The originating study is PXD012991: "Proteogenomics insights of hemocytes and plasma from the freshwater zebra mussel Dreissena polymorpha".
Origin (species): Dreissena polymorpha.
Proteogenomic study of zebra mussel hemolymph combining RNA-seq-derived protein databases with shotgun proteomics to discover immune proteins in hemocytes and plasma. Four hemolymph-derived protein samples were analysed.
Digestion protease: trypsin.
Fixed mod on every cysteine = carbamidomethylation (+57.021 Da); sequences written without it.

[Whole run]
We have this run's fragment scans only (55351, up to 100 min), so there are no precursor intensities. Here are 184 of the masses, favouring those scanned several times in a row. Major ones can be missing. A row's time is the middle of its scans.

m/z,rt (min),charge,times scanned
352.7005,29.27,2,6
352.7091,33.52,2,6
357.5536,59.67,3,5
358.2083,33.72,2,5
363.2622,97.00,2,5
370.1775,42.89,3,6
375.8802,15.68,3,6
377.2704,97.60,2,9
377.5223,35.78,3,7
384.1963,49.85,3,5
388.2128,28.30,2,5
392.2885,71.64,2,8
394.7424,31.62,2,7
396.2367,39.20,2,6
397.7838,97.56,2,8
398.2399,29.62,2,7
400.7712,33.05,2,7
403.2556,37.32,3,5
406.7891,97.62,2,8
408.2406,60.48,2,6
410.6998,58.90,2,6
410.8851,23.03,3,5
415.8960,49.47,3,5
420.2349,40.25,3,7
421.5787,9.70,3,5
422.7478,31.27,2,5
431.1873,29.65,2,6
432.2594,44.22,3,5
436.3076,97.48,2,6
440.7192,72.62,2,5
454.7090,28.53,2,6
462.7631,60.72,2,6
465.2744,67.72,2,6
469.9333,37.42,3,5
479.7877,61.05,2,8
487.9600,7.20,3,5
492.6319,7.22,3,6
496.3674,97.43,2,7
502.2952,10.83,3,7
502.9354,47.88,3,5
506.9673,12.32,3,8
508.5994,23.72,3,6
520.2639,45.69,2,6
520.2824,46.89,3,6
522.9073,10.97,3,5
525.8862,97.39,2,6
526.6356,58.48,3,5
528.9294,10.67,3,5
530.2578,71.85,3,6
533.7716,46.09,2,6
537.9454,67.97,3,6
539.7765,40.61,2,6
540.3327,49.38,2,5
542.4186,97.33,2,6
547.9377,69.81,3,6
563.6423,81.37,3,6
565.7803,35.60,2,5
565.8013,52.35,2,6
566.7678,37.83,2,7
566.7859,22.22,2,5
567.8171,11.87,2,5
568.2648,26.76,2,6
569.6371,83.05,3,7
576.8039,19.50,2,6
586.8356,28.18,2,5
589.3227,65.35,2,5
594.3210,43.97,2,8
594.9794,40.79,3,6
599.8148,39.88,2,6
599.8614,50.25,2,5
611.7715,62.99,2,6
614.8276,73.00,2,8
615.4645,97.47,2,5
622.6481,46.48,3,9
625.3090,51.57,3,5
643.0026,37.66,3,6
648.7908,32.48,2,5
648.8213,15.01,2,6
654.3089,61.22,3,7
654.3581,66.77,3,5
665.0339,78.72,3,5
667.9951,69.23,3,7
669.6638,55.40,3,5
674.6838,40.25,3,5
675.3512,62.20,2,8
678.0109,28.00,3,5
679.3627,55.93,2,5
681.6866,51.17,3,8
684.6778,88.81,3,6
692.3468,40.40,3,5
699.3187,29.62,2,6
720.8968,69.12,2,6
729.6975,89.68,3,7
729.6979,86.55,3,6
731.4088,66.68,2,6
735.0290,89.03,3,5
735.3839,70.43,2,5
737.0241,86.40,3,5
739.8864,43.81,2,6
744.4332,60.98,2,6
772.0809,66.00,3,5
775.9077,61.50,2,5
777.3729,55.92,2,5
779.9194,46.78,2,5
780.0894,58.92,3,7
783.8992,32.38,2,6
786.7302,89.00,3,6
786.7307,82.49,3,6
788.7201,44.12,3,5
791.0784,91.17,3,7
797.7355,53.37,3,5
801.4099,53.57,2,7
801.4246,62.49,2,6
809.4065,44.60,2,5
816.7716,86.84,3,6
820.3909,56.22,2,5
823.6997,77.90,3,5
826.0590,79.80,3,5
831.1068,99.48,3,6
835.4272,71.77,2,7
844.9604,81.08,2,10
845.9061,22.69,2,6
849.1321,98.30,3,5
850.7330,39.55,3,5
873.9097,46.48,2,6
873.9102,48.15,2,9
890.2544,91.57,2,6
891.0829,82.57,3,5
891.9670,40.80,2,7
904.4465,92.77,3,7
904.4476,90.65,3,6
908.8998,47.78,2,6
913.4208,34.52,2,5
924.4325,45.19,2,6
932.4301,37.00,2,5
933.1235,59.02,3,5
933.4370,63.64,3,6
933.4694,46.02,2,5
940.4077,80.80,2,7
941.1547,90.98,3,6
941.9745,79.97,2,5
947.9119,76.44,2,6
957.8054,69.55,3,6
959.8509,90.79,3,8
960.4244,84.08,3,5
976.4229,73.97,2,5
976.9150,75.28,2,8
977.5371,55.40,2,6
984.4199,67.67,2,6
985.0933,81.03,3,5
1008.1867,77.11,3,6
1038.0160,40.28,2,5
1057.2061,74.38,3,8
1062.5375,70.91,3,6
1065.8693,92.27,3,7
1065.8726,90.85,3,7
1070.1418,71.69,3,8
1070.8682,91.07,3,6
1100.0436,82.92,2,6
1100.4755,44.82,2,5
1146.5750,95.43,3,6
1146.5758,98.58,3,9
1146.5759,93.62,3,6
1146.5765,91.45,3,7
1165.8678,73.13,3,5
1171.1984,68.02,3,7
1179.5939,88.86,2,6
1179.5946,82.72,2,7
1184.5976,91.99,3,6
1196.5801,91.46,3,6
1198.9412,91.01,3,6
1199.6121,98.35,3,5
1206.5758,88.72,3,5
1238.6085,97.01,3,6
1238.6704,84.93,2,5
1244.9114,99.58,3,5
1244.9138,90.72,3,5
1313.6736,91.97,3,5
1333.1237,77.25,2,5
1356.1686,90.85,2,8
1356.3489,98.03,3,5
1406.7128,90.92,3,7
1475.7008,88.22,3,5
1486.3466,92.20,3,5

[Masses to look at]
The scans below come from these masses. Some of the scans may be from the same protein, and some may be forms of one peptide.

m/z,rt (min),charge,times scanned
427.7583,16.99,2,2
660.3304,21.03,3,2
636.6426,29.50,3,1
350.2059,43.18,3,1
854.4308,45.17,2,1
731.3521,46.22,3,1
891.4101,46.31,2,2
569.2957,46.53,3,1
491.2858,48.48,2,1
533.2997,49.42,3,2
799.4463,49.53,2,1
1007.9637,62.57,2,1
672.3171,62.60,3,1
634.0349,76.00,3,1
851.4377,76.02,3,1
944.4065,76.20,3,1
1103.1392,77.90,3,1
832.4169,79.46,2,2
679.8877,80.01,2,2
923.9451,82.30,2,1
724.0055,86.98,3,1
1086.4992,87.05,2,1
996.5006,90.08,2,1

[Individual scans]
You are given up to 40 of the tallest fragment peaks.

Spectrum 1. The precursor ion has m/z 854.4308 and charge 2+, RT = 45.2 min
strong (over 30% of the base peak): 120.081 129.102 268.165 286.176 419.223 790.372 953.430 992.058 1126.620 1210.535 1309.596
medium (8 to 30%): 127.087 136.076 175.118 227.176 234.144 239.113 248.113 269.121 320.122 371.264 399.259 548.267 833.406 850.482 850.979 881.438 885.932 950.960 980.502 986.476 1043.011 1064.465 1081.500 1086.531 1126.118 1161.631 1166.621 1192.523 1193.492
Ion assignments:
- y1-H2O, 129.102
- imm(Y), 136.076
- internal-IL, 227.176
- y2, 234.144
- b3-H2O, 268.165
- b3, 286.176
- a4, 371.264
- b4, 399.259
- y4, 419.223
- y5, 548.267
- y7, 790.372
- y8, 953.430
- y9-NH3, 1064.465
- y9, 1081.500
- y10-H2O, 1192.523
- y10-NH3, 1193.492
- y10, 1210.535
- y11, 1309.596
Suggested sequence: ATILVEQYNQEGQSK
How sure: 99%
Source protein: B30.2/SPRY domain-containing protein (DPMN_032399, A0A9D4RHX6)

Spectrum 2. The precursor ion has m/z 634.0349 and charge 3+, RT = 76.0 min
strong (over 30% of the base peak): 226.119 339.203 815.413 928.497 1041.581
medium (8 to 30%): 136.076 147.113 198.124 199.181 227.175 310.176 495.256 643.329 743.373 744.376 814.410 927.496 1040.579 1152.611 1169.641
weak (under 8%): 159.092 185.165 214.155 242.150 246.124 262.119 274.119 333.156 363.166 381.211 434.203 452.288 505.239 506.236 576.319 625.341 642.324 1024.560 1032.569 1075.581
Ion assignments: none
Suggested sequence: no peptide assigned

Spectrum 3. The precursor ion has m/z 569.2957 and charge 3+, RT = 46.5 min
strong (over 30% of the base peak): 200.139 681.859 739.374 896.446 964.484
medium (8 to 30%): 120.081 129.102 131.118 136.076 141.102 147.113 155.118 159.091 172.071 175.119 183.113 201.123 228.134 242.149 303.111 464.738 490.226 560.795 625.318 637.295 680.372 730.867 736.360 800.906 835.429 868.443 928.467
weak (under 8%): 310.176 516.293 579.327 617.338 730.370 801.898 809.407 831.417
Ion assignments: none
Suggested sequence: unidentified
Several fragments fit a peptide of similar m/z: NGMVVFGNDGK/2 at m/z 569.27, with y1 147.113, b2 172.071, b3 303.111, y5 490.226, y6 637.295, y7 736.360, y8 835.429

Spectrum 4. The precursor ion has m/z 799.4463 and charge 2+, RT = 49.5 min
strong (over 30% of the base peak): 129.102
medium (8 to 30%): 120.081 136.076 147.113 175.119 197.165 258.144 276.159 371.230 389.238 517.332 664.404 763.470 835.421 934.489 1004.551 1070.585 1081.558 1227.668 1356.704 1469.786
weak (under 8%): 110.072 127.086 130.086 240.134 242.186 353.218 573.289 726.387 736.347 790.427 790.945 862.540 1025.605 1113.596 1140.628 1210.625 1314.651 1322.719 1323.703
Ion assignments:
- imm(F), 120.081
- y1-H2O, 129.102
- y1-NH3, 130.086
- imm(Y), 136.076
- y1, 147.113
- b2, 242.186
- y2-H2O, 258.144
- y2, 276.159
- b3-H2O, 353.218
- b3, 371.230
- y3, 389.238
- y4, 517.332
- b5, 573.289
- y5, 664.404
- b12^2+, 726.387
- b6, 736.347
- y6, 763.470
- b7, 835.421
- y7, 862.540
- b8, 934.489
- y8, 1025.605
- b9, 1081.558
- y9, 1140.628
- y10-NH3, 1210.625
- y10, 1227.668
- b11, 1322.719
- y11, 1356.704
- y12, 1469.786
Suggested sequence: KLESDYVVFKIEK
How sure: 99%
Source protein: ADF-H domain-containing protein (DPMN_093834, A0A9D4R1D6)

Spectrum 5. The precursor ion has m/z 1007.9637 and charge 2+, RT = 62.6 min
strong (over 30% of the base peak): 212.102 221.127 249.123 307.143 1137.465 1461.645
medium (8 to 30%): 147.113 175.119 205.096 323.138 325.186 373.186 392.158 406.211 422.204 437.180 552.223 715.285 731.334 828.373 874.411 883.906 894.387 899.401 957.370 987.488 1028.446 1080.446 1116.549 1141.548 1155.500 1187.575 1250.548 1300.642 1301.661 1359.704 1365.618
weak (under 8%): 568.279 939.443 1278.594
Ion assignments:
- y1, 147.113
- a2, 221.127
- b2, 249.123
- y2, 307.143
- y4, 552.223
- y5, 715.285
- y6, 828.373
- b8, 874.411
- y15^2+, 883.906
- y7, 899.401
- b9, 987.488
- y8, 1028.446
- b10, 1116.549
- y9, 1141.548
- b11, 1187.575
- y10, 1278.594
- b12, 1300.642
- y11, 1365.618
Suggested sequence: TFLSNSSHLEAIYNMCK
How sure: 90%
Source protein: Importin N-terminal domain-containing protein (DPMN_100118, A0A9D4LGQ8)

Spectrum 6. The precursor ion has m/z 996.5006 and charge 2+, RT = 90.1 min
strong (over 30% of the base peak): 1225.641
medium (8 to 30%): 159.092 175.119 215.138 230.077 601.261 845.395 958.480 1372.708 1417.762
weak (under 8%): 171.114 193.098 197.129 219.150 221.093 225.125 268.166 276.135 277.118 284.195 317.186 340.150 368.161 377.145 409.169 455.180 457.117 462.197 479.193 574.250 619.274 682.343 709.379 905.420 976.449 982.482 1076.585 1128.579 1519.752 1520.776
Ion assignments:
- internal-GI, 171.114
- y1, 175.119
- a2, 215.138
- b2-H2O, 225.125
- internal-DN, 230.077
- internal-PGI, 268.166
- internal-GIL, 284.195
- b3-H2O, 340.150
- internal-DNF, 377.145
- b4-NH3, 455.180
- b5-H2O, 601.261
- b5, 619.274
- y5, 682.343
- y6, 845.395
- y7, 958.480
- y9, 1128.579
- y10, 1225.641
- y11, 1372.708
Suggested sequence: EIDNFFPGILYYMNVR isolated at M+1
How sure: 90%
Source protein: protein-serine/threonine phosphatase (DPMN_001665, A0A9D4RT92)

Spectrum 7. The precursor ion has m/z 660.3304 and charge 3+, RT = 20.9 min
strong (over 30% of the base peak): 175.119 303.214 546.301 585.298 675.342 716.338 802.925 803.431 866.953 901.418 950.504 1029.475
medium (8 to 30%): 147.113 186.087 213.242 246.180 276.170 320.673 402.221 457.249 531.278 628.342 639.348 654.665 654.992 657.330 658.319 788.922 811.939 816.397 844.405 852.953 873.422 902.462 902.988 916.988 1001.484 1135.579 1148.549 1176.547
Ion assignments: none
Suggested sequence: no peptide assigned

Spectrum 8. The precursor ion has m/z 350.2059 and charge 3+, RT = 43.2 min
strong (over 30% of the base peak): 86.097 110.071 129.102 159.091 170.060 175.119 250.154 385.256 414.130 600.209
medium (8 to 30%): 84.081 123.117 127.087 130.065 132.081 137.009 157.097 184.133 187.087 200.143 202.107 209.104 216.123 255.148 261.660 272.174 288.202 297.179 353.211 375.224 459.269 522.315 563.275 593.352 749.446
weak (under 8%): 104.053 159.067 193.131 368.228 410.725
Ion assignments:
- imm(L/I), 86.097
- imm(H), 110.071
- internal-GV-CO, 129.102
- internal-GV, 157.097
- imm(W), 159.091
- y1, 175.119
- y3^2+, 193.131
- internal-AH, 209.104
- y4^2+, 261.660
- a2, 272.174
- y2, 288.202
- y5^2+, 297.179
- y3-NH3, 368.228
- y7^2+, 375.224
- y3, 385.256
- y4, 522.315
- y5, 593.352
- y7, 749.446
Suggested sequence: WLGVAHPLR
How sure: 99%
Source protein: B30.2/SPRY domain-containing protein (DPMN_032399, A0A9D4RHX6)

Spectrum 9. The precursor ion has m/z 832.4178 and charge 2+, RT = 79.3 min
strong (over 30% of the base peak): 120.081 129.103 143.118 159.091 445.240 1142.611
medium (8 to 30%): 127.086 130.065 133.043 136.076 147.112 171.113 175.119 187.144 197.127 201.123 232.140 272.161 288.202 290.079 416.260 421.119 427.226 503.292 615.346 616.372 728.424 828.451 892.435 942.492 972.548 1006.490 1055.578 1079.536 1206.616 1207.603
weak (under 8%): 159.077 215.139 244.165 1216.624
Ion assignments:
- y1-H2O, 129.103
- imm(C(cam)), 133.043
- y1, 147.112
- b2, 159.077
- internal-CEM, 421.119
- y5-H2O, 427.226
- y5, 445.240
- y7, 615.346
- y8, 728.424
- y10, 972.548
Suggested sequence: SACEMIMIIGLPGSGK
How sure: 90%
Source protein: B30.2/SPRY domain-containing protein (DPMN_032399, A0A9D4RHX6)

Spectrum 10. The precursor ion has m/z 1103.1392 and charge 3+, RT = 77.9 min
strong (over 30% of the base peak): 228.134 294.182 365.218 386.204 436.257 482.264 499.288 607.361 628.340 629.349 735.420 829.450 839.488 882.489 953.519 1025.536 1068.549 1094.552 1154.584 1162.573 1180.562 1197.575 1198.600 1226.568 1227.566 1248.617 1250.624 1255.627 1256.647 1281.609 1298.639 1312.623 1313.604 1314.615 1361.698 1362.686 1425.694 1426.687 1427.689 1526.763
Ion assignments:
- internal-LN, 228.134
- y2, 294.182
- y3, 365.218
- b4, 386.204
- y4, 436.257
- b5-NH3, 482.264
- b5, 499.288
- y5, 607.361
- y6, 735.420
- y7, 882.489
- y8, 953.519
- y9, 1068.549
- y10-NH3, 1180.562
- y10, 1197.575
- y11-NH3, 1281.609
- y11, 1298.639
- y13, 1526.763
Suggested sequence: SALNIDCVM(+15.99)QCNDEDDLTEDAFQK(+43.01)AAFK
How sure: 40%
Source protein: ADF-H domain-containing protein (DPMN_093834, A0A9D4R1D6), if the peptide is right

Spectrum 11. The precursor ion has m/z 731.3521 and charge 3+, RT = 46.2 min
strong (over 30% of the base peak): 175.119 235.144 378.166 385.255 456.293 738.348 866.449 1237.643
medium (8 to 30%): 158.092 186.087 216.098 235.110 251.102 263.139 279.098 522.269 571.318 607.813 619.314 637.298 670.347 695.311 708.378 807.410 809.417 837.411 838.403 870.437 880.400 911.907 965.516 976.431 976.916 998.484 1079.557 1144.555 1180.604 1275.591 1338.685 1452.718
Ion assignments:
- y1-NH3, 158.092
- y1, 175.119
- internal-NT, 216.098
- a2, 235.144
- internal-YD-CO, 251.102
- b2, 263.139
- internal-YD, 279.098
- b3, 378.166
- y3, 385.255
- y4, 456.293
- y5, 571.318
- y12^2+, 619.314
- y6, 708.378
- y7, 809.417
- y8, 866.449
- y9, 965.516
- y10, 1079.557
- y11, 1180.604
- y13, 1338.685
- y14, 1452.718
Suggested sequence: VYDFNTNTGTNVGTHDAPIR
How sure: 99%
Source protein: Mitotic checkpoint protein BUB3 (DPMN_098145, A0A9D4LBI8)

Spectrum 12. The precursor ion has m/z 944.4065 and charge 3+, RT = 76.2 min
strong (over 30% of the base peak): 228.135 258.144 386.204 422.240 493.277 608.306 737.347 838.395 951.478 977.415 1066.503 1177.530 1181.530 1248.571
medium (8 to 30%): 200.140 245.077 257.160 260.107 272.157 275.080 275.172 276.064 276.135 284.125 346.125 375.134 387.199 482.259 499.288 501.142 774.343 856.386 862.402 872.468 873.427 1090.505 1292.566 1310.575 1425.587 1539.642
Ion assignments:
- internal-LN-CO, 200.140
- internal-LN, 228.135
- internal-DE, 245.077
- y2-H2O, 257.160
- y2-NH3, 258.144
- internal-CV, 260.107
- b3, 272.157
- internal-CN, 275.080
- y2, 275.172
- internal-DC, 276.064
- internal-FQ, 276.135
- internal-TED, 346.125
- internal-DCV, 375.134
- b4, 386.204
- y3, 422.240
- b5-NH3, 482.259
- y4, 493.277
- b5, 499.288
- y5, 608.306
- y6, 737.347
- b7, 774.343
- y7, 838.395
- b8-NH3, 856.386
- y8, 951.478
- y9, 1066.503
- y10, 1181.530
- y11, 1310.575
- y13, 1539.642
Suggested sequence: SALNIDCVMQCNDEDDLTEDAFQK
How sure: 90%
Source protein: ADF-H domain-containing protein (DPMN_093834, A0A9D4R1D6)

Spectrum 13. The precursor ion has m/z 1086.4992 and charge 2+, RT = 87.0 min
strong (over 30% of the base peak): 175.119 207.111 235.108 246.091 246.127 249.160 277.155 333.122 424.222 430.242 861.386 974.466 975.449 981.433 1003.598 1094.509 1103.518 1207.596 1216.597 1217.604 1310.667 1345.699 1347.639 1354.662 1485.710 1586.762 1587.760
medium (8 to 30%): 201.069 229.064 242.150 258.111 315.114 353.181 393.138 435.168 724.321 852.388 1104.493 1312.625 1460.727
Ion assignments:
- y1, 175.119
- a2, 207.111
- b2, 235.108
- y4, 430.242
- y8, 861.386
- y9, 974.466
- y11, 1216.597
- y11 isotope, 1217.604
- y12, 1347.639
Suggested sequence: SFIDTQ(+0.98)MMEILGQMDAPSR isolated at M+1
How sure: 55%
Other contenders: SFIDTQMMEILGQMDAPSR isolated at M+2, probability 30%
Source protein: protein-serine/threonine phosphatase (DPMN_001665, A0A9D4RT92)

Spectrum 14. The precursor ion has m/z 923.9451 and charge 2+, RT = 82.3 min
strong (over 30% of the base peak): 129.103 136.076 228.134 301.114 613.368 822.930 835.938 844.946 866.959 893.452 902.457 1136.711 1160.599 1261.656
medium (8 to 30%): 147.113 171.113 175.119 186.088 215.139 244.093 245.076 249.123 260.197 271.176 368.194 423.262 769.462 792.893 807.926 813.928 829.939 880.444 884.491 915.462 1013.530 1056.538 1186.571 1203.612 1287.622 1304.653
Ion assignments: none
Suggested sequence: unidentified

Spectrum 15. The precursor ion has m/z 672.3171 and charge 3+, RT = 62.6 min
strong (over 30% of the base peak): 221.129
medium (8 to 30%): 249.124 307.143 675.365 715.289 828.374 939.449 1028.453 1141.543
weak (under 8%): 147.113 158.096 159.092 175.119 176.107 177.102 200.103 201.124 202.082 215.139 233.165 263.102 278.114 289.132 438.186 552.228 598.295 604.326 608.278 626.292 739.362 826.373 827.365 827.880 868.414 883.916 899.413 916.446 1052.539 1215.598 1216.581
Same neutral mass as scan 5, in a different charge state and at about the same time. Shared peaks include scan 5's y2, y4, y5, y6, y7, y8, y9 and y15^2+.
Ion assignments:
- y1, 147.113
- internal-LS, 201.124
- internal-SN, 202.082
- a2, 221.129
- b2, 249.124
- internal-YN, 278.114
- y2-H2O, 289.132
- y2, 307.143
- y3, 438.186
- y4, 552.228
- y5, 715.289
- y14^2+, 827.365
- y6, 828.374
- y15^2+, 883.916
- y7, 899.413
- y8, 1028.453
- y9, 1141.543
Suggested sequence: TFLSNSSHLEAIYNMCK
How sure: 99%
Source protein: Importin N-terminal domain-containing protein (DPMN_100118, A0A9D4LGQ8)

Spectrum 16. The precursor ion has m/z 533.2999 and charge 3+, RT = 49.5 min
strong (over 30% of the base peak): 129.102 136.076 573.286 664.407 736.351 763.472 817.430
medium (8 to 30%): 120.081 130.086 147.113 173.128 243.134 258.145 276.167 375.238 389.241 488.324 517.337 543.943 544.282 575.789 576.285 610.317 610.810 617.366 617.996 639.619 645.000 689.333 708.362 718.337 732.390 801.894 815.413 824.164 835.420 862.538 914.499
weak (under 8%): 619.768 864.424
The same neutral mass as scan 4, in a different charge state and at about the same time. The peaks in common include scan 4's b6, b7, y1, y3, y4, y5, y6 and y7.
Ion assignments:
- imm(F), 120.081
- y1-H2O, 129.102
- y1-NH3, 130.086
- imm(Y), 136.076
- y1, 147.113
- internal-LE, 243.134
- y2-H2O, 258.145
- internal-VFK, 375.238
- y3, 389.241
- internal-VFKI, 488.324
- y4, 517.337
- b5, 573.286
- y5, 664.407
- a6, 708.362
- b6-H2O, 718.337
- b6, 736.351
- y6, 763.472
- b7, 835.420
- y7, 862.538
Suggested sequence: KLESDYVVFKIEK
How sure: 99%
Source protein: ADF-H domain-containing protein (DPMN_093834, A0A9D4R1D6)

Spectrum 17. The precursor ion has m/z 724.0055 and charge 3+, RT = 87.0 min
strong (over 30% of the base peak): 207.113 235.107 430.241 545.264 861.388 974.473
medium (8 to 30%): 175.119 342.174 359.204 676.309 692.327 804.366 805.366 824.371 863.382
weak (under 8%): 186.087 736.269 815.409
Ion assignments:
- y1, 175.119
- internal-GQ, 186.087
- a2, 207.113
- b2, 235.107
- y3-NH3, 342.174
- y3, 359.204
- y4, 430.241
- y5, 545.264
- y6, 676.309
- b6, 692.327
- y7, 804.366
- y8, 861.388
- y9, 974.473
Suggested sequence: SFIDTQMMEILGQMDAPSR
How sure: 99%
Source protein: protein-serine/threonine phosphatase (DPMN_001665, A0A9D4RT92)

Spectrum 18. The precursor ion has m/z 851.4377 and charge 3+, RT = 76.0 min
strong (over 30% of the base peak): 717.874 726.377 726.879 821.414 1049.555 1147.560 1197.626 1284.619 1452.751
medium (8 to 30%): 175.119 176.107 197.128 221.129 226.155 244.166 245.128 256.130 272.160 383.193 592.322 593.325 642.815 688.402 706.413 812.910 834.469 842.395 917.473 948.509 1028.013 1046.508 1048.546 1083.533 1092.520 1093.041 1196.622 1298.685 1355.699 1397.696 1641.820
Ion assignments:
- y1, 175.119
- y2-NH3, 245.128
- internal-IAS, 272.160
- internal-GPVE, 383.193
- y11^2+, 642.815
- y6, 688.402
- y14-NH3^2+, 812.910
- y14^2+, 821.414
- y8, 917.473
- y18^2+, 1028.013
- y9, 1046.508
- y19-H2O^2+, 1083.533
- y19^2+, 1092.520
- y10, 1147.560
- y11, 1284.619
- y12, 1397.696
- y14, 1641.820
Suggested sequence: LGPVEGLQDPFLHTENDIEIASR isolated at M+2
How sure: 90%
Source protein: protein-serine/threonine phosphatase (DPMN_001665, A0A9D4RT92)

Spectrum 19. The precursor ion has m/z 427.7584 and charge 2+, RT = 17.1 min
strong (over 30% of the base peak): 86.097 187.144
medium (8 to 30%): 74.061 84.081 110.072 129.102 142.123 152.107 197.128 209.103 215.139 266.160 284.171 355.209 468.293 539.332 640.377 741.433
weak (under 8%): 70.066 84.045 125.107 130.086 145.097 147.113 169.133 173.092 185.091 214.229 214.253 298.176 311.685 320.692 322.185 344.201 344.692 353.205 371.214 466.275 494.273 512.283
Ion assignments:
- imm(T), 74.061
- imm(K-NH3), 84.081
- imm(L/I), 86.097
- imm(H), 110.072
- y1-H2O, 129.102
- y1-NH3, 130.086
- y1, 147.113
- a2, 187.144
- b2-H2O, 197.128
- b2, 215.139
- y2-H2O, 266.160
- y2, 284.171
- y5-H2O^2+, 311.685
- y5^2+, 320.692
- y6^2+, 371.214
- y4-H2O, 494.273
- y4, 512.283
- y5, 640.377
Suggested sequence: ITKDLHK
How sure: 75%
Other contenders: TIKEVHK, probability 5%
Source protein: Probable DNA packing protein C-terminal domain-containing protein (DPMN_192943, A0A9D3Y2F5), if the peptide is right

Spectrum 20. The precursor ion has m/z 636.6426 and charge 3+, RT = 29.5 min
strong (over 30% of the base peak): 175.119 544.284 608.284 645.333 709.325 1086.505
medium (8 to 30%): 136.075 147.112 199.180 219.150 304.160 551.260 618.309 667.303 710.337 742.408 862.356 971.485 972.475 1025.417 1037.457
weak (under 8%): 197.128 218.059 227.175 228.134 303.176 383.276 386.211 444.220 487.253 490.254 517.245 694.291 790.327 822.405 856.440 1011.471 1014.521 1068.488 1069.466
Ion assignments:
- y1, 175.119
- a2, 199.180
- b2, 227.175
- y2, 303.176
- b3, 383.276
- y3-CH4SO, 386.211
- y5-CH4SO, 544.284
- y4, 551.260
- y5, 608.284
- y6-CH4SO, 645.333
- y6, 709.325
- b6, 742.408
- y7, 822.405
- b7, 856.440
- b8, 971.485
- b9-H2O, 1068.488
- b9-NH3, 1069.466
- b9, 1086.505
Suggested sequence: IIRETENDDLTGTM(+15.99)QR
How sure: 99%
Source protein: Importin N-terminal domain-containing protein (DPMN_100118, A0A9D4LGQ8)

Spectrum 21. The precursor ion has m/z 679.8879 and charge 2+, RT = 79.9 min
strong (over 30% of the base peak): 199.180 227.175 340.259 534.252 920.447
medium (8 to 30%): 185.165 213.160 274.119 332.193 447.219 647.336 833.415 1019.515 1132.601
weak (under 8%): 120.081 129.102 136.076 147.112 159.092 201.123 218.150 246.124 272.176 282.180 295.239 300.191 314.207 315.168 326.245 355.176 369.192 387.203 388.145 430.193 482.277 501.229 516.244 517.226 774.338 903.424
Ion assignments:
- y1-H2O, 129.102
- y1, 147.112
- imm(W), 159.092
- internal-LV-CO, 185.165
- a2, 199.180
- y2-NH3, 201.123
- internal-LV, 213.160
- y2, 218.150
- b2, 227.175
- internal-SW-CO, 246.124
- internal-SW, 274.119
- internal-LVS-H2O, 282.180
- internal-LVS, 300.191
- y3-NH3, 315.168
- internal-LLV, 326.245
- y3, 332.193
- b3, 340.259
- internal-SWI-H2O, 369.192
- internal-SWI, 387.203
- internal-SDNA, 388.145
- y4-NH3, 430.193
- y4, 447.219
- y5-H2O, 516.244
- y5-NH3, 517.226
- y5, 534.252
- y6, 647.336
- y7, 833.415
- y8-NH3, 903.424
- y8, 920.447
- y9, 1019.515
- y10, 1132.601
Suggested sequence: LLLVSWISDNAK
How sure: 99%
Source protein: ADF-H domain-containing protein (DPMN_093834, A0A9D4R1D6)

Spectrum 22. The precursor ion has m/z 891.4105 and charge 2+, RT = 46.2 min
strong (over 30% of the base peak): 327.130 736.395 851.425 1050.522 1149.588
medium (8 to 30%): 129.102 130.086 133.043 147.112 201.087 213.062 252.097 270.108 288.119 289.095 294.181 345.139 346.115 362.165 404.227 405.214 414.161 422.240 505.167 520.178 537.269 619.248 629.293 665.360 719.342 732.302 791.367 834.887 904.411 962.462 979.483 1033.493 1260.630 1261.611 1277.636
Ion assignments:
- y1-H2O, 129.102
- y1-NH3, 130.086
- imm(C(cam)), 133.043
- y1, 147.112
- b2, 201.087
- b3-H2O, 270.108
- b3, 288.119
- internal-CQ, 289.095
- y2, 294.181
- b4-H2O, 327.130
- b4, 345.139
- internal-GCQ, 346.115
- y3-H2O, 404.227
- y3-NH3, 405.214
- y3, 422.240
- b5, 505.167
- y4, 537.269
- y5, 665.360
- y12^2+, 719.342
- b7, 732.302
- y6, 736.395
- y14^2+, 791.367
- y15^2+, 834.887
- y7, 851.425
- y8-NH3, 962.462
- y8, 979.483
- y9-NH3, 1033.493
- y9, 1050.522
- y10, 1149.588
- y11-NH3, 1260.630
- y11, 1277.636
Suggested sequence: (+42.01)-ASSGCQVAQDAKDQFK
How sure: 99%
Source protein: ADF-H domain-containing protein (DPMN_093834, A0A9D4R1D6)

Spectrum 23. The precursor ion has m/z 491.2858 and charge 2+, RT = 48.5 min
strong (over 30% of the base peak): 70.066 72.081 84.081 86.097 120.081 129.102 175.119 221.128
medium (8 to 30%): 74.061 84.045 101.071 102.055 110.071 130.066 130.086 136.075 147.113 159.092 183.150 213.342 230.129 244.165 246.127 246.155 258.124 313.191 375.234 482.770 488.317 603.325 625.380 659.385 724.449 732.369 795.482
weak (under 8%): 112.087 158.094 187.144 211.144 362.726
Ion assignments:
- imm(V), 72.081
- imm(L/I), 86.097
- imm(H), 110.071
- imm(R-NH3), 112.087
- y1-NH3, 158.094
- imm(W), 159.092
- y1, 175.119
- a2, 230.129
- b2, 258.124
- y5^2+, 313.191
- y6^2+, 362.726
- y3, 375.234
- p-NH3^2+, 482.770
- y4, 488.317
- y5, 625.380
- y6, 724.449
- y7, 795.482
Suggested sequence: WAVHILSR
How sure: 99%
Source protein: Importin N-terminal domain-containing protein (DPMN_100118, A0A9D4LGQ8)

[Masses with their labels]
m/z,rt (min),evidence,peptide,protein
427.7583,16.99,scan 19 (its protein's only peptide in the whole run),ITKDLHK (uncertain),"Probable DNA packing protein C-terminal domain-containing protein (A0A9D3Y2F5), if the peptide is right (rests on one peptide)"
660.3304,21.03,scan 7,unknown,-
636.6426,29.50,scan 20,IIRETENDDLTGTM(+15.99)QR,Importin N-terminal domain-containing protein (A0A9D4LGQ8)
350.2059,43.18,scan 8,WLGVAHPLR,B30.2/SPRY domain-containing protein (A0A9D4RHX6)
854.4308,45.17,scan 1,ATILVEQYNQEGQSK,B30.2/SPRY domain-containing protein (A0A9D4RHX6)
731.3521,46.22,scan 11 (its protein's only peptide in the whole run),VYDFNTNTGTNVGTHDAPIR,Mitotic checkpoint protein BUB3 (A0A9D4LBI8) (rests on one peptide)
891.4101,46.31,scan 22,(+42.01)-ASSGCQVAQDAKDQFK,ADF-H domain-containing protein (A0A9D4R1D6)
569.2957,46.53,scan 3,unknown,-
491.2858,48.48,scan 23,WAVHILSR,Importin N-terminal domain-containing protein (A0A9D4LGQ8)
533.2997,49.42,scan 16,KLESDYVVFKIEK,ADF-H domain-containing protein (A0A9D4R1D6)
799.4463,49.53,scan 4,KLESDYVVFKIEK,ADF-H domain-containing protein (A0A9D4R1D6)
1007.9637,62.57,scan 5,TFLSNSSHLEAIYNMCK,Importin N-terminal domain-containing protein (A0A9D4LGQ8)
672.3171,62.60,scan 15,TFLSNSSHLEAIYNMCK,Importin N-terminal domain-containing protein (A0A9D4LGQ8)
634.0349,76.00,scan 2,unknown,-
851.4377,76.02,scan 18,LGPVEGLQDPFLHTENDIEIASR isolated at M+2,protein-serine/threonine phosphatase (A0A9D4RT92)
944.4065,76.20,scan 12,SALNIDCVMQCNDEDDLTEDAFQK,ADF-H domain-containing protein (A0A9D4R1D6)
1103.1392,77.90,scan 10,SALNIDCVM(+15.99)QCNDEDDLTEDAFQK(+43.01)AAFK (only a guess),"ADF-H domain-containing protein (A0A9D4R1D6), if the peptide is right"
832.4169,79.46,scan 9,SACEMIMIIGLPGSGK,B30.2/SPRY domain-containing protein (A0A9D4RHX6)
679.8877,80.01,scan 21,LLLVSWISDNAK,ADF-H domain-containing protein (A0A9D4R1D6)
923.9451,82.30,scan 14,unknown,-
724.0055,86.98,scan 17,SFIDTQMMEILGQMDAPSR,protein-serine/threonine phosphatase (A0A9D4RT92)
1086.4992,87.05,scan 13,SFIDTQ(+0.98)MMEILGQMDAPSR isolated at M+1 (uncertain),protein-serine/threonine phosphatase (A0A9D4RT92)
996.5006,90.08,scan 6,EIDNFFPGILYYMNVR isolated at M+1,protein-serine/threonine phosphatase (A0A9D4RT92)

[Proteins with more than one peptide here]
- Scans 1, 8 and 9: 3 peptides of B30.2/SPRY domain-containing protein (DPMN_032399, A0A9D4RHX6). These scans cover residues 478-486, 547-562 and 716-730 of its 1366 residues.
- Scans 4, 12, 16, 21 and 22: 4 peptides of ADF-H domain-containing protein (DPMN_093834, A0A9D4R1D6). These scans cover residues 2-17, 23-35, 78-89 and 105-128 of its 132 residues. Scan 10 may belong here too.
- Scans 5, 15, 20 and 23: 3 peptides of Importin N-terminal domain-containing protein (DPMN_100118, A0A9D4LGQ8). These scans cover residues 264-271, 550-565 and 706-722 of its 923 residues.
- Scans 6, 13, 17 and 18: 3 peptides of protein-serine/threonine phosphatase (DPMN_001665, A0A9D4RT92). These scans cover residues 260-278, 311-326 and 460-482 of its 1461 residues.